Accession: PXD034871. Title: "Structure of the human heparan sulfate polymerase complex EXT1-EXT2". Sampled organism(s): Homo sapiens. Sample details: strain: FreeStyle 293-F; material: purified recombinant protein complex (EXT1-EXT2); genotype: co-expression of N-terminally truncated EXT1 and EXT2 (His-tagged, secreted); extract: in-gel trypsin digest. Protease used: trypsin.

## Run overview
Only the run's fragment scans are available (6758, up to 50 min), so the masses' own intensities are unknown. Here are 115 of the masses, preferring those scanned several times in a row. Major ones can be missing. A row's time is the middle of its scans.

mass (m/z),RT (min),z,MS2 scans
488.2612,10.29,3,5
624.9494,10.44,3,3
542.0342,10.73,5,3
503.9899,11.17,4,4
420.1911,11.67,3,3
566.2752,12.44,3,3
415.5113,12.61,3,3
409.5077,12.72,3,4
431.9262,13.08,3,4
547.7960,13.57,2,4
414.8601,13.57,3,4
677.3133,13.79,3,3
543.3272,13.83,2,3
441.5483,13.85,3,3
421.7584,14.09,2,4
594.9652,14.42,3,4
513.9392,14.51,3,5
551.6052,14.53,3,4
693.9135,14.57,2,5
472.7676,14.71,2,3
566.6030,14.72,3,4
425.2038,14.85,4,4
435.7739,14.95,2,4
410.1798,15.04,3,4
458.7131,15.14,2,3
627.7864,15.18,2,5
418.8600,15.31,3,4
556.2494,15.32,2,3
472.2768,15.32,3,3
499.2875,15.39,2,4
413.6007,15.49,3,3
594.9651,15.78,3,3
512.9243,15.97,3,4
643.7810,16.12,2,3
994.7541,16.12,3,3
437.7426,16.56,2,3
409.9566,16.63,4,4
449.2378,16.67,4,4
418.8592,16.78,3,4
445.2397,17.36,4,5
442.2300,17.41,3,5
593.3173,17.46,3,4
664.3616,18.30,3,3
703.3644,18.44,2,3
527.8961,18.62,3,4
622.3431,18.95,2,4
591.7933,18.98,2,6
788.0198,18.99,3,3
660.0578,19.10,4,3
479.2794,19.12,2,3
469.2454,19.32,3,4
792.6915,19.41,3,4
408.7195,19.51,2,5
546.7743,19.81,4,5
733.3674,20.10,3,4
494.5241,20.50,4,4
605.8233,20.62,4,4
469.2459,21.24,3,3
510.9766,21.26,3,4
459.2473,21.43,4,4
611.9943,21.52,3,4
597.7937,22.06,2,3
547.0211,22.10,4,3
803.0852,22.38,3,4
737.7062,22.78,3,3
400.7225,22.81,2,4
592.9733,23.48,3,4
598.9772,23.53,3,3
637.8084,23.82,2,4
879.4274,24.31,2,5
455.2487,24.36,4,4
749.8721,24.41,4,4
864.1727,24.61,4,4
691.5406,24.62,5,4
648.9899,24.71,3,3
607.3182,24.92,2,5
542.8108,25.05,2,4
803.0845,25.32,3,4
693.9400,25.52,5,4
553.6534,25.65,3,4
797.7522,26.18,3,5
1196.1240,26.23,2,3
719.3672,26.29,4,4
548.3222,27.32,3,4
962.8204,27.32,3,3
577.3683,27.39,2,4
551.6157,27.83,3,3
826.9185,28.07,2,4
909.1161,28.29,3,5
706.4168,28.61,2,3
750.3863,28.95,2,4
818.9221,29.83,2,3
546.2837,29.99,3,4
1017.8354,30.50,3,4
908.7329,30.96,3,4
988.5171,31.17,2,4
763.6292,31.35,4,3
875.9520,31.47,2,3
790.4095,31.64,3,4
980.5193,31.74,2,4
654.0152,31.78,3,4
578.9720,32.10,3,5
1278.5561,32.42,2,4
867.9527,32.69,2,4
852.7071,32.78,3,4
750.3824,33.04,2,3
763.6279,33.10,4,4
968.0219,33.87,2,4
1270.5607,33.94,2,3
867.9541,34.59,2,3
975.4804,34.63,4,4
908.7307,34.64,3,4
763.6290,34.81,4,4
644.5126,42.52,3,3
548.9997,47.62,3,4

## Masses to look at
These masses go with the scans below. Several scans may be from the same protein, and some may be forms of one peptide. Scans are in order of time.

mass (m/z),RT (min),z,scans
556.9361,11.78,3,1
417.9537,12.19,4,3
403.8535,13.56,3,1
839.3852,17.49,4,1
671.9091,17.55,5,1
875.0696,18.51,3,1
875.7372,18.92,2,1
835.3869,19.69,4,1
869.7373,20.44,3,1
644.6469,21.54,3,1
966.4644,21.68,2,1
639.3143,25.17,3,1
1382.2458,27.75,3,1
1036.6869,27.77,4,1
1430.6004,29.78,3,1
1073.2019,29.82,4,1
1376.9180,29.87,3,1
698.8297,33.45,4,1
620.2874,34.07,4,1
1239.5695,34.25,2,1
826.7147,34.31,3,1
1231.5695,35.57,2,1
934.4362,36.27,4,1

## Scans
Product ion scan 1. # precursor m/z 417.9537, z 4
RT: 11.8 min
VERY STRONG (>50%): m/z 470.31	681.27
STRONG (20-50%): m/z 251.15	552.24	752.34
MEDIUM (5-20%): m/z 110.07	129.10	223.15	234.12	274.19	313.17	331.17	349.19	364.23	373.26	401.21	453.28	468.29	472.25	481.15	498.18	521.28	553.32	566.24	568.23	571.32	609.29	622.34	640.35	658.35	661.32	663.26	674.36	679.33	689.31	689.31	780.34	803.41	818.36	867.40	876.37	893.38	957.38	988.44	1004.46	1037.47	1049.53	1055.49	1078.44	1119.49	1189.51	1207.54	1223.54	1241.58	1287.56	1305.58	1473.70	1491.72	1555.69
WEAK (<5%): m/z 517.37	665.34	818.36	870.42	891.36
First choice: LHLWDHEM(+15.99)NKW(+15.99)K (fair, 75%)
Explained peaks: [(110.07, "immonium H"), (129.10, "y1-H2O+"), (223.15, "a2+"), (251.15, "b2+"), (331.17, "y2-H2O+"), (349.19, "y2+"), (364.23, "b3+"), (665.34, "b5+"), (674.36, "y5-CH4SO+"), (803.41, "y6-CH4SO+"), (867.40, "y6+"), (1004.46, "y7+"), (1055.49, "y8-CH4SO+"), (1119.49, "y8+"), (1241.58, "y9-CH4SO+"), (1287.56, "y9-H2O+"), (1305.58, "y9+"), (1555.69, "y11+")]

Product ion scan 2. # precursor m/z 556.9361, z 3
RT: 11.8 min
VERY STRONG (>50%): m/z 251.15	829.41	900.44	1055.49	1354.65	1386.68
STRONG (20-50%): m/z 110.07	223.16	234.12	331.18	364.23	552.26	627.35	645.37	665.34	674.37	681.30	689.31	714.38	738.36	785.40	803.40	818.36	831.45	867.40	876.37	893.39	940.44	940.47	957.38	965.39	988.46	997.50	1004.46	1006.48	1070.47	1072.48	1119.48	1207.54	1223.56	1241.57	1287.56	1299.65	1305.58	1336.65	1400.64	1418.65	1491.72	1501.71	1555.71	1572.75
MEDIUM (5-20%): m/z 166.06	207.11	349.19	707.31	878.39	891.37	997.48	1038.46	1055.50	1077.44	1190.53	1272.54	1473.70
First choice: LHLWDHEM(+15.99)NKW(+15.99)K (fair, 75%)
Explained peaks: [(110.07, "immonium H"), (223.16, "a2+"), (251.15, "b2+"), (331.18, "y2-H2O+"), (349.19, "y2+"), (364.23, "b3+"), (552.26, "HLWD internal"), (665.34, "b5+"), (738.36, "y5+"), (803.40, "y6-CH4SO+"), (867.40, "y6+"), (940.47, "y7-CH4SO+"), (1004.46, "y7+"), (1055.49, "y8-CH4SO+"), (1119.48, "y8+"), (1241.57, "y9-CH4SO+"), (1287.56, "y9-H2O+"), (1305.58, "y9+"), (1354.65, "y10-CH4SO+"), (1400.64, "y10-H2O+"), (1418.65, "y10+"), (1491.72, "y11-CH4SO+"), (1555.71, "y11+")]

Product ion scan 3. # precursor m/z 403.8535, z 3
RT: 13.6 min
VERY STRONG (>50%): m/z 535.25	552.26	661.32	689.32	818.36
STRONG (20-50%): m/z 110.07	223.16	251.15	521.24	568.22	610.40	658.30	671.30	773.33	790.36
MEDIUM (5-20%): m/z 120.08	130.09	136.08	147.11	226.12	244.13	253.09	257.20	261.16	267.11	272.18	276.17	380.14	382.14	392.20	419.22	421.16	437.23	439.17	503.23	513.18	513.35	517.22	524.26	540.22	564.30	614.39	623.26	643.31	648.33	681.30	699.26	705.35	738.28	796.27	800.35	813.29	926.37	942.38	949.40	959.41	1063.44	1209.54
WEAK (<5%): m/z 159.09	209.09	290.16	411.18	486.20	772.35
First choice: HLWDHEMNK (firm, 99%)
Explained peaks: [(110.07, "immonium H"), (130.09, "y1-NH3+"), (147.11, "y1+"), (159.09, "immonium W"), (223.16, "a2+"), (244.13, "y2-NH3+"), (251.15, "b2+"), (253.09, "DH internal"), (261.16, "y2+"), (267.11, "HE internal"), (382.14, "DHE internal"), (392.20, "y3+"), (419.22, "b3-H2O+"), (437.23, "b3+"), (439.17, "WDH internal"), (503.23, "y4-H2O+"), (513.18, "DHEM internal"), (521.24, "y4+"), (524.26, "a4+"), (552.26, "b4+"), (568.22, "WDHE internal"), (658.30, "y5+"), (661.32, "a5+"), (671.30, "b5-H2O+"), (689.32, "b5+"), (773.33, "y6+"), (790.36, "a6+"), (800.35, "b6-H2O+"), (818.36, "b6+"), (942.38, "y7-NH3+"), (949.40, "b7+"), (959.41, "y7+"), (1063.44, "b8+")]

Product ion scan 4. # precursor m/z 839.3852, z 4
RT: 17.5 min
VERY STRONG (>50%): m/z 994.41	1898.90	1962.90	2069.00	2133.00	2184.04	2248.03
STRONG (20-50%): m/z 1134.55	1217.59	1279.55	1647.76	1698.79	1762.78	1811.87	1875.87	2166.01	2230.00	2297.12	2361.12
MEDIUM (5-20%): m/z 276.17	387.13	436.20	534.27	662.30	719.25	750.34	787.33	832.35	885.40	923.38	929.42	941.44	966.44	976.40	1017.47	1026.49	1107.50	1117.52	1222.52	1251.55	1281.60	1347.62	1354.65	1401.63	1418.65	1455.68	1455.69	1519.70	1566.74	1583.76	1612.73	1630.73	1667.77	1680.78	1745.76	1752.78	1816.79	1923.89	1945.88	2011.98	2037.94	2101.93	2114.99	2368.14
First choice: FKC(+57.02)PEC(+57.02)TAIDGLSLDQTHM(+15.99)VERSEC(+57.02)INK (firm, 99%)
Explained peaks: [(276.17, "b2+"), (387.13, "C(+57.02)PE internal"), (436.20, "b3+"), (534.27, "y4+"), (662.30, "b5+"), (750.34, "y6+"), (923.38, "b7+"), (976.40, "b8-H2O+"), (994.41, "b8+"), (1017.47, "y8-H2O+"), (1107.50, "b9+"), (1134.55, "y9+"), (1217.59, "y10-CH4SO+"), (1222.52, "b10+"), (1251.55, "a11+"), (1279.55, "b11+"), (1281.60, "y10+"), (1354.65, "y11-CH4SO+"), (1401.63, "y11-NH3+"), (1418.65, "y11+"), (1455.69, "y12-CH4SO+"), (1519.70, "y12+"), (1583.76, "y13-CH4SO+"), (1630.73, "y13-NH3+"), (1647.76, "y13+"), (1698.79, "y14-CH4SO+"), (1745.76, "y14-NH3+"), (1762.78, "y14+"), (1811.87, "y15-CH4SO+"), (1875.87, "y15+"), (1898.90, "y16-CH4SO+"), (1945.88, "y16-NH3+"), (1962.90, "y16+"), (2011.98, "y17-CH4SO+"), (2069.00, "y18-CH4SO+"), (2114.99, "y18-H2O+"), (2133.00, "y18+"), (2184.04, "y19-CH4SO+"), (2230.00, "y19-H2O+"), (2248.03, "y19+"), (2297.12, "y20-CH4SO+"), (2361.12, "y20+"), (2368.14, "y21-CH4SO+")]

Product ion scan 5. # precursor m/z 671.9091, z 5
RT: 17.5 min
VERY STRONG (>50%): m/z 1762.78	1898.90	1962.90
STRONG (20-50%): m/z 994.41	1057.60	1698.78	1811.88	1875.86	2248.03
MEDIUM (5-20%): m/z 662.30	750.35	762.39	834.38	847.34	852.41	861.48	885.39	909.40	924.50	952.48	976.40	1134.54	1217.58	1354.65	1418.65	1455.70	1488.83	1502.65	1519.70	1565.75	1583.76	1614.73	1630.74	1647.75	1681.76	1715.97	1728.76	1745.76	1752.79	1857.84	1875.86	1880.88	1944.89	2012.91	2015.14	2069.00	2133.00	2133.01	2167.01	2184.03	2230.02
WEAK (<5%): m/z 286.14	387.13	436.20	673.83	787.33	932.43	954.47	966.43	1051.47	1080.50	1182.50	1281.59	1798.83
First choice: FKC(+57.02)PEC(+57.02)TAIDGLSLDQTHM(+15.99)VERSEC(+57.02)INK at M+1 (firm, 98%)
Explained peaks: [(286.14, "IDG internal"), (387.13, "C(+57.02)PE internal"), (436.20, "b3+"), (662.30, "b5+"), (750.35, "y6+"), (976.40, "b8-H2O+"), (994.41, "b8+"), (1281.59, "y10+"), (1354.65, "y11-CH4SO+"), (1418.65, "y11+"), (1455.70, "y12-CH4SO+"), (1519.70, "y12+"), (1583.76, "y13-CH4SO+"), (1630.74, "y13-NH3+"), (1647.75, "y13+"), (1698.78, "y14-CH4SO+"), (1745.76, "y14-NH3+"), (1762.78, "y14+"), (1811.88, "y15-CH4SO+"), (1857.84, "y15-H2O+"), (1875.86, "y15+"), (1898.90, "y16-CH4SO+"), (1944.89, "y16-H2O+"), (1962.90, "y16+"), (2069.00, "y18-CH4SO+"), (2133.00, "y18+"), (2184.03, "y19-CH4SO+"), (2230.02, "y19-H2O+"), (2248.03, "y19+")]

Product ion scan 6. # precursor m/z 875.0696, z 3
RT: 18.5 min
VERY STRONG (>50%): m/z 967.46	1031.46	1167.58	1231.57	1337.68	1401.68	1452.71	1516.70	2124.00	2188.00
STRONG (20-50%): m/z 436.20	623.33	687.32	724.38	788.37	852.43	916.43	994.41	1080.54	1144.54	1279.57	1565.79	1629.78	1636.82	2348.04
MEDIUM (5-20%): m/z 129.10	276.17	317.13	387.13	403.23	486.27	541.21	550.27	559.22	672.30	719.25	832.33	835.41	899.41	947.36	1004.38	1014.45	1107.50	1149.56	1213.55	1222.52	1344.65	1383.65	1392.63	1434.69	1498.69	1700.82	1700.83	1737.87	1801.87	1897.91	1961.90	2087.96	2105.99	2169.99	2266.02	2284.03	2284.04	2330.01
Compared with scan 4, this peptide measures about 731.32 Da lighter. Recurring here: scan 4's b2+, b3+, b8+, b9+ and b10+. Shifted by that mass: that scan's y9+ to 403.23 (y3+ here), y10+ to 550.27 (y4+ here), y11+ to 687.32 (y5+ here), y12+ to 788.37 (y6+ here), y13+ to 916.43 (y7+ here).
First choice: FKC(+57.02)PEC(+57.02)TAIDGLSLDQTHM(+15.99)VER (firm, 99%)
Explained peaks: [(276.17, "b2+"), (387.13, "C(+57.02)PE internal"), (403.23, "y3+"), (436.20, "b3+"), (486.27, "y4-CH4SO+"), (550.27, "y4+"), (559.22, "PEC(+57.02)TA internal"), (623.33, "y5-CH4SO+"), (672.30, "PEC(+57.02)TAI internal"), (687.32, "y5+"), (724.38, "y6-CH4SO+"), (788.37, "y6+"), (852.43, "y7-CH4SO+"), (899.41, "y7-NH3+"), (916.43, "y7+"), (967.46, "y8-CH4SO+"), (994.41, "b8+"), (1031.46, "y8+"), (1080.54, "y9-CH4SO+"), (1107.50, "b9+"), (1144.54, "y9+"), (1167.58, "y10-CH4SO+"), (1213.55, "y10-H2O+"), (1222.52, "b10+"), (1231.57, "y10+"), (1337.68, "y12-CH4SO+"), (1344.65, "y11+"), (1392.63, "b12+"), (1401.68, "y12+"), (1452.71, "y13-CH4SO+"), (1498.69, "y13-H2O+"), (1516.70, "y13+"), (1565.79, "y14-CH4SO+"), (1629.78, "y14+"), (1700.83, "y15+"), (1737.87, "y16-CH4SO+"), (1801.87, "y16+"), (1897.91, "y17-CH4SO+"), (1961.90, "y17+"), (2124.00, "y19-CH4SO+"), (2169.99, "y19-H2O+"), (2188.00, "y19+"), (2284.04, "y20-CH4SO+"), (2330.01, "y20-H2O+"), (2348.04, "y20+")]

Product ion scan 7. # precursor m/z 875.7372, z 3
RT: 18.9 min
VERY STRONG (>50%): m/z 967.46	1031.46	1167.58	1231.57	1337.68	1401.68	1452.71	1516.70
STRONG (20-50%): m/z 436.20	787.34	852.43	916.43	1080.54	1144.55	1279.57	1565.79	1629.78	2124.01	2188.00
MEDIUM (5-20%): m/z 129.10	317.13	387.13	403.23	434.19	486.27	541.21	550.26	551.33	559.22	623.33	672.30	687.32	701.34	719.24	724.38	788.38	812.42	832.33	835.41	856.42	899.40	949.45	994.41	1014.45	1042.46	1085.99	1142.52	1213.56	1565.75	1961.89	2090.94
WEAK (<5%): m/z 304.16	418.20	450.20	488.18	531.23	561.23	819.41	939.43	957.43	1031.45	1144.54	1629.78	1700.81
First choice: FKC(+57.02)PEC(+57.02)TAIDGLSLDQTHM(+15.99)VER at M+2 (firm, 98%)
Explained peaks: [(304.16, "y2+"), (387.13, "C(+57.02)PE internal"), (403.23, "y3+"), (436.20, "b3+"), (450.20, "y7-NH3++"), (486.27, "y4-CH4SO+"), (488.18, "PEC(+57.02)T internal"), (550.26, "y4+"), (559.22, "PEC(+57.02)TA internal"), (623.33, "y5-CH4SO+"), (672.30, "PEC(+57.02)TAI internal"), (687.32, "y5+"), (701.34, "y12++"), (724.38, "y6-CH4SO+"), (788.38, "y6+"), (852.43, "y7-CH4SO+"), (899.40, "y7-NH3+"), (916.43, "y7+"), (967.46, "y8-CH4SO+"), (994.41, "b8+"), (1031.46, "y8+"), (1080.54, "y9-CH4SO+"), (1085.99, "y19-NH3++"), (1144.54, "y9+"), (1167.58, "y10-CH4SO+"), (1213.56, "y10-H2O+"), (1231.57, "y10+"), (1337.68, "y12-CH4SO+"), (1401.68, "y12+"), (1452.71, "y13-CH4SO+"), (1516.70, "y13+"), (1565.79, "y14-CH4SO+"), (1629.78, "y14+"), (1961.89, "y17+"), (2090.94, "y18+"), (2124.01, "y19-CH4SO+"), (2188.00, "y19+")]

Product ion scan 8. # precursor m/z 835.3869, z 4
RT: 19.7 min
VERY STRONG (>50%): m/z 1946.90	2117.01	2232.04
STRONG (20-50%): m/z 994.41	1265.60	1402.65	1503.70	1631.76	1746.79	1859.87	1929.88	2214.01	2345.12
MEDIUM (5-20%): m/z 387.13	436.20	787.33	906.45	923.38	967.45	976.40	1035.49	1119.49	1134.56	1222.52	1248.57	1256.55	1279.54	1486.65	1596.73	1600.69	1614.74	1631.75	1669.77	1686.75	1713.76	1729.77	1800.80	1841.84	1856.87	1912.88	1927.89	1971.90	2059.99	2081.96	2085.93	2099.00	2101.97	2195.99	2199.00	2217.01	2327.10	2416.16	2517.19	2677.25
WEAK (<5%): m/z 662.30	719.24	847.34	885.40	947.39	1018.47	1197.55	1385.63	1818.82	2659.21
Compared with scan 4, this peptide measures about 15.99 Da lighter. The peaks in common include that scan's b3+, b5+, b7+, b8+, b10+, b11+ and y9+. Shifted by that mass: scan 4's y10+ to 1265.60, y11+ to 1402.65, y12+ to 1503.70, y13+ to 1631.76, y14+ to 1746.79.
First choice: FKC(+57.02)PEC(+57.02)TAIDGLSLDQTHMVERSEC(+57.02)INK (firm, 99%)
Explained peaks: [(387.13, "C(+57.02)PE internal"), (436.20, "b3+"), (662.30, "b5+"), (906.45, "y7+"), (923.38, "b7+"), (976.40, "b8-H2O+"), (994.41, "b8+"), (1018.47, "y8-NH3+"), (1035.49, "y8+"), (1134.56, "y9+"), (1222.52, "b10+"), (1248.57, "y10-NH3+"), (1265.60, "y10+"), (1279.54, "b11+"), (1385.63, "y11-NH3+"), (1402.65, "y11+"), (1503.70, "y12+"), (1596.73, "b27++"), (1614.74, "y13-NH3+"), (1631.76, "y13+"), (1669.77, "parent++"), (1729.77, "y14-NH3+"), (1746.79, "y14+"), (1818.82, "b16-NH3+"), (1859.87, "y15+"), (1929.88, "y16-NH3+"), (1946.90, "y16+"), (2059.99, "y17+"), (2099.00, "y18-H2O+"), (2117.01, "y18+"), (2214.01, "y19-H2O+"), (2232.04, "y19+"), (2327.10, "y20-H2O+"), (2345.12, "y20+"), (2416.16, "y21+"), (2517.19, "y22+"), (2659.21, "b23-NH3+"), (2677.25, "y23+")]

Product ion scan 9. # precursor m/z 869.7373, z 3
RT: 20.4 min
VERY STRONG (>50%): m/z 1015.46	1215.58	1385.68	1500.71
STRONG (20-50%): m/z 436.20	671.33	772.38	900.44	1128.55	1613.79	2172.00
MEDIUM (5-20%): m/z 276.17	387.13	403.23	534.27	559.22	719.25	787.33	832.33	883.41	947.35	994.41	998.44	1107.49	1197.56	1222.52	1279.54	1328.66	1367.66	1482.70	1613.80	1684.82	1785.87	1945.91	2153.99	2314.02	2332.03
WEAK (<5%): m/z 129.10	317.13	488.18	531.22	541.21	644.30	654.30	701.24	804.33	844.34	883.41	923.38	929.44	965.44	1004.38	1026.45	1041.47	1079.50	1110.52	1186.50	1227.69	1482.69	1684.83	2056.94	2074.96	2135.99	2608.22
Relative to scan 6, this peptide measures about 16.00 Da lighter. Shared peaks include that scan's b2+, b3+, b8+, b9+, b10+ and y3+. Moved by the same mass: scan 6's y4+ to 534.27, y5+ to 671.33, y6+ to 772.38, y7+ to 900.44, y8+ to 1015.46.
First choice: FKC(+57.02)PEC(+57.02)TAIDGLSLDQTHMVER (firm, 99%)
Explained peaks: [(276.17, "b2+"), (387.13, "C(+57.02)PE internal"), (403.23, "y3+"), (436.20, "b3+"), (488.18, "PEC(+57.02)T internal"), (534.27, "y4+"), (559.22, "PEC(+57.02)TA internal"), (654.30, "y5-NH3+"), (671.33, "y5+"), (772.38, "y6+"), (883.41, "y7-NH3+"), (900.44, "y7+"), (923.38, "b7+"), (994.41, "b8+"), (998.44, "y8-NH3+"), (1015.46, "y8+"), (1079.50, "a9+"), (1107.49, "b9+"), (1128.55, "y9+"), (1197.56, "y10-H2O+"), (1215.58, "y10+"), (1222.52, "b10+"), (1279.54, "b11+"), (1328.66, "y11+"), (1385.68, "y12+"), (1482.70, "y13-H2O+"), (1500.71, "y13+"), (1613.80, "y14+"), (1684.83, "y15+"), (1785.87, "y16+"), (1945.91, "y17+"), (2074.96, "y18+"), (2153.99, "y19-H2O+"), (2172.00, "y19+"), (2314.02, "y20-H2O+"), (2332.03, "y20+")]

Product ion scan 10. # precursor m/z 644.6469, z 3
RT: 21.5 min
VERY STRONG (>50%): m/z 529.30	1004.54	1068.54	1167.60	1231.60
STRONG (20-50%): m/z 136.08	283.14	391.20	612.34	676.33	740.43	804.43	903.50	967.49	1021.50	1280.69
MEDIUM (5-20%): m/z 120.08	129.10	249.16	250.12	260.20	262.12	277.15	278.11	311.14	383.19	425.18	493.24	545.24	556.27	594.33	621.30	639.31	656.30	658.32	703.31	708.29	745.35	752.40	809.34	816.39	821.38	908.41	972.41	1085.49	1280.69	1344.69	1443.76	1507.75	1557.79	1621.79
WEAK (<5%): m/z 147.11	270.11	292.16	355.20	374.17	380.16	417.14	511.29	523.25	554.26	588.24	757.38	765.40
First choice: YFNYLYTYKM(+15.99)PGDIK (firm, 99%)
Explained peaks: [(120.08, "immonium F"), (129.10, "y1-H2O+"), (136.08, "immonium Y"), (147.11, "y1+"), (249.16, "YL-CO internal"), (250.12, "NY-CO internal"), (260.20, "y2+"), (262.12, "FN internal"), (270.11, "PGD internal"), (277.15, "YL internal"), (278.11, "NY internal"), (283.14, "a2+"), (292.16, "YK internal"), (311.14, "b2+"), (383.19, "PGDI internal"), (391.20, "NYL internal"), (417.14, "M(+15.99)PGD internal"), (425.18, "b3+"), (511.29, "y5-H2O+"), (529.30, "y5+"), (554.26, "NYLY internal"), (556.27, "YTYK internal"), (588.24, "b4+"), (612.34, "y6-CH4SO+"), (658.32, "y6-H2O+"), (676.33, "y6+"), (740.43, "y7-CH4SO+"), (804.43, "y7+"), (903.50, "y8-CH4SO+"), (967.49, "y8+"), (1004.54, "y9-CH4SO+"), (1068.54, "y9+"), (1167.60, "y10-CH4SO+"), (1231.60, "y10+"), (1280.69, "y11-CH4SO+"), (1344.69, "y11+"), (1443.76, "y12-CH4SO+"), (1507.75, "y12+"), (1557.79, "y13-CH4SO+"), (1621.79, "y13+")]

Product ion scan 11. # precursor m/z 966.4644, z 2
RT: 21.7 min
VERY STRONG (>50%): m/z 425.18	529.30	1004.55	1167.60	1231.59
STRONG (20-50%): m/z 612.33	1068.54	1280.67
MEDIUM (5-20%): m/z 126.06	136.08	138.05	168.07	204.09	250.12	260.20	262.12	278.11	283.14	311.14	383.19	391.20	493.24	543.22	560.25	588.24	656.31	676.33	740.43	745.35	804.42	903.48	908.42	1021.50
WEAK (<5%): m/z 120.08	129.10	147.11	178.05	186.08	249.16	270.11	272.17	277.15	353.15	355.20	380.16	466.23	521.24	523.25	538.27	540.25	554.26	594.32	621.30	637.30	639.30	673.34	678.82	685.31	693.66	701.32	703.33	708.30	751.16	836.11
The same neutral mass as scan 10, in a different charge state and at about the same time. Shared peaks include that scan's b4+, y1+, y2+, y5+, y6+, y7+, y9+ and y10+.
First choice: YFNYLYTYKM(+15.99)PGDIK (firm, 99%)
Explained peaks: [(120.08, "immonium F"), (129.10, "y1-H2O+"), (136.08, "immonium Y"), (147.11, "y1+"), (260.20, "y2+"), (270.11, "PGD internal"), (283.14, "a2+"), (311.14, "b2+"), (383.19, "PGDI internal"), (391.20, "NYL internal"), (425.18, "b3+"), (529.30, "y5+"), (538.27, "FNYL internal"), (554.26, "NYLY internal"), (560.25, "a4+"), (588.24, "b4+"), (612.33, "y6-CH4SO+"), (676.33, "y6+"), (701.32, "b5+"), (740.43, "y7-CH4SO+"), (804.42, "y7+"), (1068.54, "y9+"), (1167.60, "y10-CH4SO+"), (1231.59, "y10+")]

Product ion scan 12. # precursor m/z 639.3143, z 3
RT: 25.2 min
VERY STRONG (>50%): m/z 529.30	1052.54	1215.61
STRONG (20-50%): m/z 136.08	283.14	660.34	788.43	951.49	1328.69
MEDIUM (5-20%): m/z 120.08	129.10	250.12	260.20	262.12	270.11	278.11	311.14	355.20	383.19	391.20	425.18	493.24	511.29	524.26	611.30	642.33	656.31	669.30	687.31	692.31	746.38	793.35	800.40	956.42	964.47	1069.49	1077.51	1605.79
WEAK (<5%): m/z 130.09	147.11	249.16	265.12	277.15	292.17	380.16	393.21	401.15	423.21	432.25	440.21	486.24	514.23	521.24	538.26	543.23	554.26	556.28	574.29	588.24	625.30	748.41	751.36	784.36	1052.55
Compared with scan 11, the neutral mass is about 15.99 Da lighter. The peaks in common include that scan's b2+, b3+, b4+, y1+, y2+ and y5+. Shifted by that mass: that scan's y6+ to 660.34, y7+ to 788.43, y9+ to 1052.54, y10+ to 1215.61.
First choice: YFNYLYTYKMPGDIK (firm, 99%)
Explained peaks: [(120.08, "immonium F"), (129.10, "y1-H2O+"), (130.09, "y1-NH3+"), (136.08, "immonium Y"), (147.11, "y1+"), (249.16, "YL-CO internal"), (250.12, "NY-CO internal"), (260.20, "y2+"), (262.12, "FN internal"), (265.12, "YT internal"), (270.11, "PGD internal"), (277.15, "YL internal"), (278.11, "NY internal"), (283.14, "a2+"), (292.17, "YK internal"), (311.14, "b2+"), (383.19, "PGDI internal"), (391.20, "NYL internal"), (393.21, "TYK internal"), (401.15, "MPGD internal"), (423.21, "YKM internal"), (425.18, "b3+"), (432.25, "y4+"), (440.21, "YLY internal"), (511.29, "y5-H2O+"), (529.30, "y5+"), (538.26, "FNYL internal"), (554.26, "NYLY internal"), (556.28, "YTYK internal"), (588.24, "b4+"), (642.33, "y6-H2O+"), (660.34, "y6+"), (746.38, "y12++"), (788.43, "y7+"), (951.49, "y8+"), (1052.54, "y9+"), (1215.61, "y10+"), (1328.69, "y11+"), (1605.79, "y13+")]

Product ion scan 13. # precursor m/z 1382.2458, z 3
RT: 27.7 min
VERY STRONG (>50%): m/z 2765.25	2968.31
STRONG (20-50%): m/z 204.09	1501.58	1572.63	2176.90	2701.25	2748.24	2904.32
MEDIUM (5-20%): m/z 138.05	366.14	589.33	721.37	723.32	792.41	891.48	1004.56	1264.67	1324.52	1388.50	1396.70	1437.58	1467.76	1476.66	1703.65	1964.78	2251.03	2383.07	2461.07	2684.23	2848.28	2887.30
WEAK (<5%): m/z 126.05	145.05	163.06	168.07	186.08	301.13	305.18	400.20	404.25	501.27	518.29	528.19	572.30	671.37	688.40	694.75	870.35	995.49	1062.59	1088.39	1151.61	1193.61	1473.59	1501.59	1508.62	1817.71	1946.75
First choice: NWVDAHM(+15.99)NC(+57.02)EDIAMNFLVAN(+1378.48)VTGK at M+1 (good, 90%)
Explained peaks: [(138.05, "HexNAc fragment oxonium"), (168.07, "HexNAc-2H2O oxonium"), (186.08, "HexNAc-H2O oxonium"), (204.09, "HexNAc oxonium"), (301.13, "b2+"), (305.18, "y3+"), (366.14, "HexHexNAc oxonium"), (400.20, "b3+"), (404.25, "y4+"), (501.27, "y5-NH3+"), (518.29, "y5+"), (528.19, "Hex2HexNAc oxonium"), (572.30, "y6-NH3+"), (589.33, "y6+"), (671.37, "y7-NH3+"), (688.40, "y7+"), (694.75, "b11++"), (723.32, "b6+"), (870.35, "b7+"), (1062.59, "y10+"), (1264.67, "y12+"), (1388.50, "b11+"), (1437.58, "b12-CH4SO+"), (1473.59, "a12+"), (1501.58, "b12+"), (1508.62, "b13-CH4SO+"), (1572.63, "b13+"), (1703.65, "b14+"), (1817.71, "b15+"), (1946.75, "b16-H2O+"), (1964.78, "b16+"), (2176.90, "b18+"), (2251.03, "y20+"), (2461.07, "b21+"), (2765.25, "Y0+"), (2968.31, "Y1+")]

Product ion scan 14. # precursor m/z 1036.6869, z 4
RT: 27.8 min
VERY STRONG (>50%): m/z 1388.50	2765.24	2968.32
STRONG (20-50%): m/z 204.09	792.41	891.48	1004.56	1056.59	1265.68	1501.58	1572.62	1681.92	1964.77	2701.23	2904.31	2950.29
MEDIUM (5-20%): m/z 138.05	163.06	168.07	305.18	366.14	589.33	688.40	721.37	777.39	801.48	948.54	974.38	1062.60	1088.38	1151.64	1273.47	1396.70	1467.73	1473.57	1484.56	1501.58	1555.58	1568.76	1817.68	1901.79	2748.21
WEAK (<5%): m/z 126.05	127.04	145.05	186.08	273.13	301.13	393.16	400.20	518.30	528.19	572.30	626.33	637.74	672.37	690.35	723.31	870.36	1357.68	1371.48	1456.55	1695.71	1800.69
First choice: NWVDAHM(+15.99)NC(+57.02)EDIAMNFLVAN(+1378.48)VTGK (good, 90%)
Explained peaks: [(138.05, "HexNAc fragment oxonium"), (168.07, "HexNAc-2H2O oxonium"), (186.08, "HexNAc-H2O oxonium"), (204.09, "HexNAc oxonium"), (273.13, "a2+"), (301.13, "b2+"), (305.18, "y3+"), (366.14, "HexHexNAc oxonium"), (393.16, "MNF internal"), (400.20, "b3+"), (518.30, "y5+"), (528.19, "Hex2HexNAc oxonium"), (572.30, "y6-NH3+"), (589.33, "y6+"), (688.40, "y7+"), (723.31, "b6+"), (801.48, "y8+"), (870.36, "b7+"), (948.54, "y9+"), (974.38, "b16-NH3++"), (1062.60, "y10+"), (1273.47, "b10+"), (1371.48, "b11-NH3+"), (1388.50, "b11+"), (1484.56, "b12-NH3+"), (1501.58, "b12+"), (1555.58, "b13-NH3+"), (1572.62, "b13+"), (1800.69, "b15-NH3+"), (1817.68, "b15+"), (1964.77, "b16+"), (2765.24, "Y0+"), (2968.32, "Y1+")]

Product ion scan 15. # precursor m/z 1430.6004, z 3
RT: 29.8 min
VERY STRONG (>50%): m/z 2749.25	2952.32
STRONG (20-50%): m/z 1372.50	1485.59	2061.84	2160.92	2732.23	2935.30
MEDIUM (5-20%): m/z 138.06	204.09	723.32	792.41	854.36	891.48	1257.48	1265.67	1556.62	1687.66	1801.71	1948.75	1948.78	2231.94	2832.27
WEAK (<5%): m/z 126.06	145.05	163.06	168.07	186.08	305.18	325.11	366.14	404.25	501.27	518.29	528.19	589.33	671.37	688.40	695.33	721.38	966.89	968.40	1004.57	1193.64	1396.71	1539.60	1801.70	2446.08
First choice: NWVDAHMNC(+57.02)EDIAMNFLVAN(+1540.53)VTGK (good, 90%)
Explained peaks: [(138.06, "HexNAc fragment oxonium"), (168.07, "HexNAc-2H2O oxonium"), (186.08, "HexNAc-H2O oxonium"), (204.09, "HexNAc oxonium"), (305.18, "y3+"), (366.14, "HexHexNAc oxonium"), (404.25, "y4+"), (501.27, "y5-NH3+"), (518.29, "y5+"), (528.19, "Hex2HexNAc oxonium"), (589.33, "y6+"), (671.37, "y7-NH3+"), (688.40, "y7+"), (695.33, "a6+"), (723.32, "b6+"), (854.36, "b7+"), (968.40, "b8+"), (1193.64, "y11+"), (1257.48, "b10+"), (1372.50, "b11+"), (1485.59, "b12+"), (1539.60, "b13-NH3+"), (1556.62, "b13+"), (1687.66, "b14+"), (1801.71, "b15+"), (1948.78, "b16+"), (2061.84, "b17+"), (2160.92, "b18+"), (2749.25, "Y0+"), (2952.32, "Y1+")]

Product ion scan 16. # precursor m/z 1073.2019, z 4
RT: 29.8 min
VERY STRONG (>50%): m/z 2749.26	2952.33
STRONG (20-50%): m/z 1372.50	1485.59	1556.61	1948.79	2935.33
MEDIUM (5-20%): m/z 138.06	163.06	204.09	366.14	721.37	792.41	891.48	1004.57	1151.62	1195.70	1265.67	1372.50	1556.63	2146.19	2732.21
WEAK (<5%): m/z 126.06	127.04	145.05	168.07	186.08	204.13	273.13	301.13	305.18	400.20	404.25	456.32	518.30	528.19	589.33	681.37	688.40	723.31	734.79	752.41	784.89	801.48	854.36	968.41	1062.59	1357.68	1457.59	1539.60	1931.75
First choice: NWVDAHMNC(+57.02)EDIAMNFLVAN(+1540.53)VTGK (good, 90%)
Explained peaks: [(138.06, "HexNAc fragment oxonium"), (168.07, "HexNAc-2H2O oxonium"), (186.08, "HexNAc-H2O oxonium"), (204.09, "HexNAc oxonium"), (204.13, "y2+"), (273.13, "a2+"), (301.13, "b2+"), (305.18, "y3+"), (366.14, "HexHexNAc oxonium"), (400.20, "b3+"), (404.25, "y4+"), (518.30, "y5+"), (528.19, "Hex2HexNAc oxonium"), (589.33, "y6+"), (688.40, "y7+"), (723.31, "b6+"), (734.79, "b12-NH3++"), (801.48, "y8+"), (854.36, "b7+"), (968.41, "b8+"), (1062.59, "y10+"), (1372.50, "b11+"), (1457.59, "a12+"), (1485.59, "b12+"), (1539.60, "b13-NH3+"), (1556.63, "b13+"), (1931.75, "b16-NH3+"), (1948.79, "b16+"), (2749.26, "Y0+"), (2952.33, "Y1+")]

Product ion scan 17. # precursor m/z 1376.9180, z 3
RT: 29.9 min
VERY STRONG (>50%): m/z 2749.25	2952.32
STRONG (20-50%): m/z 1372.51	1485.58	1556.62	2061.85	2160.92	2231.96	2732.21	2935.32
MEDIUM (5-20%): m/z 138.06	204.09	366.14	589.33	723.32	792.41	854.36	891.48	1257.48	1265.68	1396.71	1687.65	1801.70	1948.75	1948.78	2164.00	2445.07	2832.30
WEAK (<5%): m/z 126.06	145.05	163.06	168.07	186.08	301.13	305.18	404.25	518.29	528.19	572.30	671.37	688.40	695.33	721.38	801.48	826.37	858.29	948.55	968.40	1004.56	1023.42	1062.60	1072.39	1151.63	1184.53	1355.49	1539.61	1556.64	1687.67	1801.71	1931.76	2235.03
First choice: NWVDAHMNC(+57.02)EDIAMNFLVAN(+1378.48)VTGK at M+1 (good, 90%)
Explained peaks: [(138.06, "HexNAc fragment oxonium"), (168.07, "HexNAc-2H2O oxonium"), (186.08, "HexNAc-H2O oxonium"), (204.09, "HexNAc oxonium"), (301.13, "b2+"), (305.18, "y3+"), (366.14, "HexHexNAc oxonium"), (404.25, "y4+"), (518.29, "y5+"), (528.19, "Hex2HexNAc oxonium"), (572.30, "y6-NH3+"), (589.33, "y6+"), (671.37, "y7-NH3+"), (688.40, "y7+"), (695.33, "a6+"), (723.32, "b6+"), (801.48, "y8+"), (826.37, "a7+"), (854.36, "b7+"), (948.55, "y9+"), (968.40, "b8+"), (1062.60, "y10+"), (1257.48, "b10+"), (1355.49, "b11-NH3+"), (1372.51, "b11+"), (1485.58, "b12+"), (1539.61, "b13-NH3+"), (1556.62, "b13+"), (1687.67, "b14+"), (1801.71, "b15+"), (1931.76, "b16-NH3+"), (1948.78, "b16+"), (2061.85, "b17+"), (2160.92, "b18+"), (2164.00, "y19+"), (2231.96, "b19+"), (2235.03, "y20+"), (2445.07, "b21+"), (2749.25, "Y0+"), (2952.32, "Y1+")]

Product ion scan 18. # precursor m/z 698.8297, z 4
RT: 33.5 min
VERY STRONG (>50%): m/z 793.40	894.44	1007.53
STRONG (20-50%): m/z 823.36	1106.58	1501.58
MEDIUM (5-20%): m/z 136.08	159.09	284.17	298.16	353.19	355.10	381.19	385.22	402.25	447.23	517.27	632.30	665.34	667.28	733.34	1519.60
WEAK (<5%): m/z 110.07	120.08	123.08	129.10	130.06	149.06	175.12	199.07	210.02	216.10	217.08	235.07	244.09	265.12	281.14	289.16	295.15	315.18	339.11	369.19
First choice: WKYESEWTNEVSM(+15.99)VLTGAAFYHK (good, 85%)
Explained peaks: [(110.07, "immonium H"), (120.08, "immonium F"), (129.10, "y1-H2O+"), (136.08, "immonium Y"), (159.09, "immonium W"), (199.07, "ES-H2O internal"), (216.10, "TN internal"), (217.08, "ES internal"), (235.07, "SM(+15.99) internal"), (244.09, "NE internal"), (284.17, "y2+"), (298.16, "b2-NH3+"), (315.18, "b2+"), (447.23, "y3+"), (665.34, "y5+"), (793.40, "y7+"), (823.36, "b6+"), (894.44, "y8+"), (1007.53, "y9+"), (1106.58, "y10+")]

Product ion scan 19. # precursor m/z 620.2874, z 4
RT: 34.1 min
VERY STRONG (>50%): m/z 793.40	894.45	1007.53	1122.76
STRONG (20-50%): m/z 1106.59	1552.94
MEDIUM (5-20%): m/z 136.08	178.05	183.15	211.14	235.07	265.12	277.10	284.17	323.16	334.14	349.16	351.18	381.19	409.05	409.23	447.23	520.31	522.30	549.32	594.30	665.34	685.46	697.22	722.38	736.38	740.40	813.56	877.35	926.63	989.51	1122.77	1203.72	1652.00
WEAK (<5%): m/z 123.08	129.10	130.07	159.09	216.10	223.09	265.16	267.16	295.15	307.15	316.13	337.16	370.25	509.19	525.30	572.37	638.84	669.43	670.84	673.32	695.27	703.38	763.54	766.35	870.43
Against scan 18, the neutral mass is about 314.17 Da lighter. Recurring here: scan 18's y2+, y3+, y5+, y7+, y8+, y9+ and y10+. Shifted by that mass: scan 18's b6+ to 509.19 (b4+ here).
First choice: YESEWTNEVSM(+15.99)VLTGAAFYHK (firm, 99%)
Explained peaks: [(129.10, "y1-H2O+"), (136.08, "immonium Y"), (159.09, "immonium W"), (216.10, "TN internal"), (235.07, "SM(+15.99) internal"), (265.12, "a2+"), (284.17, "y2+"), (316.13, "EW internal"), (334.14, "VSM(+15.99) internal"), (447.23, "y3+"), (509.19, "b4+"), (594.30, "y4+"), (638.84, "y12-CH4SO++"), (665.34, "y5+"), (670.84, "y12++"), (695.27, "b5+"), (736.38, "y6+"), (793.40, "y7+"), (894.45, "y8+"), (989.51, "y9-H2O+"), (1007.53, "y9+"), (1106.59, "y10+")]

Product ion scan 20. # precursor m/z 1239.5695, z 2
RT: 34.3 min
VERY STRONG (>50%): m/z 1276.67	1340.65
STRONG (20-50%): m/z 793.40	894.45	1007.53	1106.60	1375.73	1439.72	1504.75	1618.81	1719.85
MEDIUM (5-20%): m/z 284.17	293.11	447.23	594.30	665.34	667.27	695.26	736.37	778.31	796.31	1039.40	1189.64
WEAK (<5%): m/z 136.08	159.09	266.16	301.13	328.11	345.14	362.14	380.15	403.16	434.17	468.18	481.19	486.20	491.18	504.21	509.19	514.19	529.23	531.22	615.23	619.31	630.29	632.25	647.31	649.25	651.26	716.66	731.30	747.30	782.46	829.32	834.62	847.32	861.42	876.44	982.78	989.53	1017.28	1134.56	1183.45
The same neutral mass as scan 19, at another charge and at about the same time. Recurring here: that scan's y3+, y4+, y5+, y6+, y7+, y8+, y9+ and y10+.
First choice: YESEWTNEVSM(+15.99)VLTGAAFYHK (firm, 99%)
Explained peaks: [(136.08, "immonium Y"), (159.09, "immonium W"), (266.16, "y2-H2O+"), (284.17, "y2+"), (293.11, "b2+"), (301.13, "YH internal"), (345.14, "TNE internal"), (362.14, "b3-H2O+"), (380.15, "b3+"), (403.16, "SEW internal"), (447.23, "y3+"), (481.19, "a4+"), (491.18, "b4-H2O+"), (504.21, "SEWT internal"), (509.19, "b4+"), (531.22, "EWTN internal"), (594.30, "y4+"), (665.34, "y5+"), (667.27, "a5+"), (695.26, "b5+"), (736.37, "y6+"), (778.31, "b6-H2O+"), (793.40, "y7+"), (796.31, "b6+"), (876.44, "y8-H2O+"), (894.45, "y8+"), (1007.53, "y9+"), (1039.40, "b8+"), (1106.60, "y10+"), (1189.64, "y11-CH4SO+"), (1276.67, "y12-CH4SO+"), (1375.73, "y13-CH4SO+"), (1439.72, "y13+")]

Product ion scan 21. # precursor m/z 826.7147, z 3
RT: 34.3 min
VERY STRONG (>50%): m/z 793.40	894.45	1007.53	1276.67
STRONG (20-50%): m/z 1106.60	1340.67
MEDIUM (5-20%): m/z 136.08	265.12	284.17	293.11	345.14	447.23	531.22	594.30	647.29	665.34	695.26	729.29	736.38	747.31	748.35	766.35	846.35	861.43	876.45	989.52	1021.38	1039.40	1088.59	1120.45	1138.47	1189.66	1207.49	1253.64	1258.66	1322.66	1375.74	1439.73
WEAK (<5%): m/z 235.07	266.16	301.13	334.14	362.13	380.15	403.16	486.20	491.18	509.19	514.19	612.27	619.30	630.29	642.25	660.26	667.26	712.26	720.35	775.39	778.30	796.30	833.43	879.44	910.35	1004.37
Same neutral mass as scan 19, at another charge and at about the same time. The peaks in common include scan 19's y3+, y4+, y5+, y6+, y7+, y8+, y9+ and y10+.
First choice: YESEWTNEVSM(+15.99)VLTGAAFYHK (firm, 99%)
Explained peaks: [(136.08, "immonium Y"), (235.07, "SM(+15.99) internal"), (265.12, "a2+"), (266.16, "y2-H2O+"), (284.17, "y2+"), (293.11, "b2+"), (301.13, "YH internal"), (334.14, "VSM(+15.99) internal"), (345.14, "TNE internal"), (362.13, "b3-H2O+"), (380.15, "b3+"), (403.16, "SEW internal"), (447.23, "y3+"), (491.18, "b4-H2O+"), (509.19, "b4+"), (531.22, "EWTN internal"), (594.30, "y4+"), (665.34, "y5+"), (695.26, "b5+"), (736.38, "y6+"), (778.30, "b6-H2O+"), (793.40, "y7+"), (876.45, "y8-H2O+"), (894.45, "y8+"), (910.35, "b7+"), (989.52, "y9-H2O+"), (1007.53, "y9+"), (1021.38, "b8-H2O+"), (1039.40, "b8+"), (1088.59, "y10-H2O+"), (1106.60, "y10+"), (1120.45, "b9-H2O+"), (1138.47, "b9+"), (1207.49, "b10-H2O+"), (1253.64, "y11+"), (1276.67, "y12-CH4SO+"), (1322.66, "y12-H2O+"), (1340.67, "y12+"), (1375.74, "y13-CH4SO+"), (1439.73, "y13+")]

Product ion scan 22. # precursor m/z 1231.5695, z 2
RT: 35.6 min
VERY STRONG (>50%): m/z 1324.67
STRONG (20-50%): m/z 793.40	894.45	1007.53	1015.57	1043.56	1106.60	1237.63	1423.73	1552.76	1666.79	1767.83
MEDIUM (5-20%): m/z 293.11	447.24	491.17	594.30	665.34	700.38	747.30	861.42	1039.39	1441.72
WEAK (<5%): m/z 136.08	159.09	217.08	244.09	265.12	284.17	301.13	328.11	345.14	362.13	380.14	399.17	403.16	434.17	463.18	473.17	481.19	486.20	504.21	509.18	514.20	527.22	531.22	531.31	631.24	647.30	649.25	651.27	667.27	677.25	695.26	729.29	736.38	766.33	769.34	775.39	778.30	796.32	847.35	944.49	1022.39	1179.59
Against scan 19, the neutral mass is about 16.00 Da lighter. Shared peaks include that scan's y3+, y4+, y5+, y6+, y7+, y8+, y9+ and y10+.
First choice: YESEWTNEVSMVLTGAAFYHK (firm, 99%)
Explained peaks: [(136.08, "immonium Y"), (159.09, "immonium W"), (217.08, "ES internal"), (244.09, "NE internal"), (265.12, "a2+"), (284.17, "y2+"), (293.11, "b2+"), (301.13, "YH internal"), (345.14, "TNE internal"), (362.13, "b3-H2O+"), (380.14, "b3+"), (403.16, "SEW internal"), (447.24, "y3+"), (481.19, "a4+"), (491.17, "b4-H2O+"), (504.21, "SEWT internal"), (509.18, "b4+"), (531.22, "EWTN internal"), (594.30, "y4+"), (665.34, "y5+"), (667.27, "a5+"), (677.25, "b5-H2O+"), (695.26, "b5+"), (736.38, "y6+"), (778.30, "b6-H2O+"), (793.40, "y7+"), (796.32, "b6+"), (894.45, "y8+"), (1007.53, "y9+"), (1022.39, "b8-NH3+"), (1039.39, "b8+"), (1106.60, "y10+"), (1237.63, "y11+"), (1324.67, "y12+"), (1423.73, "y13+"), (1552.76, "y14+")]

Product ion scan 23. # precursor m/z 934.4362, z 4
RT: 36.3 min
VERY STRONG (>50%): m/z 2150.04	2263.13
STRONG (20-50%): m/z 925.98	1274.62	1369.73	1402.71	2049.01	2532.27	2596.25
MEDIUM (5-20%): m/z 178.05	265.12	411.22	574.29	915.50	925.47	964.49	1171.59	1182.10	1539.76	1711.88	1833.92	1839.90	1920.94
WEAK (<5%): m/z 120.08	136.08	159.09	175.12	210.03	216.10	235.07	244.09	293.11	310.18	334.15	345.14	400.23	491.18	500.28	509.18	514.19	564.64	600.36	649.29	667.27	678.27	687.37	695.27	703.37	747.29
First choice: YESEWTNEVSM(+15.99)VLTGAAFYHKYFNYLYTYK at M+1 (good, 90%); else YESEW(+15.99)TNEVSMVLTGAAFYHKYFNYLYTYK at M+1 (speculative, 5%)
Positional isomers that this scan does not fully resolve.
Explained peaks, assuming the first: [(120.08, "immonium F"), (136.08, "immonium Y"), (159.09, "immonium W"), (216.10, "TN internal"), (235.07, "SM(+15.99) internal"), (244.09, "NE internal"), (265.12, "a2+"), (293.11, "b2+"), (310.18, "y2+"), (345.14, "TNE internal"), (411.22, "y3+"), (491.18, "b4-H2O+"), (509.18, "b4+"), (574.29, "y4+"), (667.27, "a5+"), (687.37, "y5+"), (695.27, "b5+"), (964.49, "y7+"), (1274.62, "y9+"), (1402.71, "y10+"), (1539.76, "y11+"), (1920.94, "y14+"), (2049.01, "y16+"), (2150.04, "y17+"), (2263.13, "y18+"), (2532.27, "y21-CH4SO+"), (2596.25, "y21+")]

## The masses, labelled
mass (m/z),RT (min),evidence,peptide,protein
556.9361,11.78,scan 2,LHLWDHEM(+15.99)NKW(+15.99)K (uncertain),"EXT2, if the peptide is right"
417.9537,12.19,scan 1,LHLWDHEM(+15.99)NKW(+15.99)K (uncertain),"EXT2, if the peptide is right"
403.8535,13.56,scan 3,HLWDHEMNK,EXT2
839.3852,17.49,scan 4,FKC(+57.02)PEC(+57.02)TAIDGLSLDQTHM(+15.99)VERSEC(+57.02)INK,EXT2
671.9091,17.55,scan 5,FKC(+57.02)PEC(+57.02)TAIDGLSLDQTHM(+15.99)VERSEC(+57.02)INK at M+1,EXT2
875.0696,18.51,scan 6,FKC(+57.02)PEC(+57.02)TAIDGLSLDQTHM(+15.99)VER,EXT2
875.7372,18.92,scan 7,FKC(+57.02)PEC(+57.02)TAIDGLSLDQTHM(+15.99)VER at M+2,EXT2
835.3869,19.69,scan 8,FKC(+57.02)PEC(+57.02)TAIDGLSLDQTHMVERSEC(+57.02)INK,EXT2
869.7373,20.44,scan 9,FKC(+57.02)PEC(+57.02)TAIDGLSLDQTHMVER,EXT2
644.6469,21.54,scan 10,YFNYLYTYKM(+15.99)PGDIK,EXT2
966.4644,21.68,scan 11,YFNYLYTYKM(+15.99)PGDIK,EXT2
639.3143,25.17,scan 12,YFNYLYTYKMPGDIK,EXT2
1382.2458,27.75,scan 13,NWVDAHM(+15.99)NC(+57.02)EDIAMNFLVAN(+1378.48)VTGK at M+1,EXT2
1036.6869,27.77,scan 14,NWVDAHM(+15.99)NC(+57.02)EDIAMNFLVAN(+1378.48)VTGK,EXT2
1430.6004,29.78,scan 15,NWVDAHMNC(+57.02)EDIAMNFLVAN(+1540.53)VTGK,EXT2
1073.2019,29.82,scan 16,NWVDAHMNC(+57.02)EDIAMNFLVAN(+1540.53)VTGK,EXT2
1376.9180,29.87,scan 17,NWVDAHMNC(+57.02)EDIAMNFLVAN(+1378.48)VTGK at M+1,EXT2
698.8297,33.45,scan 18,WKYESEWTNEVSM(+15.99)VLTGAAFYHK,EXT2
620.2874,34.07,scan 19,YESEWTNEVSM(+15.99)VLTGAAFYHK,EXT2
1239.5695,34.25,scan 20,YESEWTNEVSM(+15.99)VLTGAAFYHK,EXT2
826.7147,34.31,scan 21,YESEWTNEVSM(+15.99)VLTGAAFYHK,EXT2
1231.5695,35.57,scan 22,YESEWTNEVSMVLTGAAFYHK,EXT2
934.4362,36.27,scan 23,YESEWTNEVSM(+15.99)VLTGAAFYHKYFNYLYTYK at M+1 (site uncertain),EXT2

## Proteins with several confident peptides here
- Scans 3, 4, 5, 6, 7, 8, 9, 10, 11, 12, 13, 14, 15, 16, 17, 18, 19, 20, 21, 22 and 23: 8 peptides of Exostosin-2 (EXT2, Q93063). These scans cover residues 571-641 and 652-679 of its 718 residues. Scans 1 and 2 may belong here too.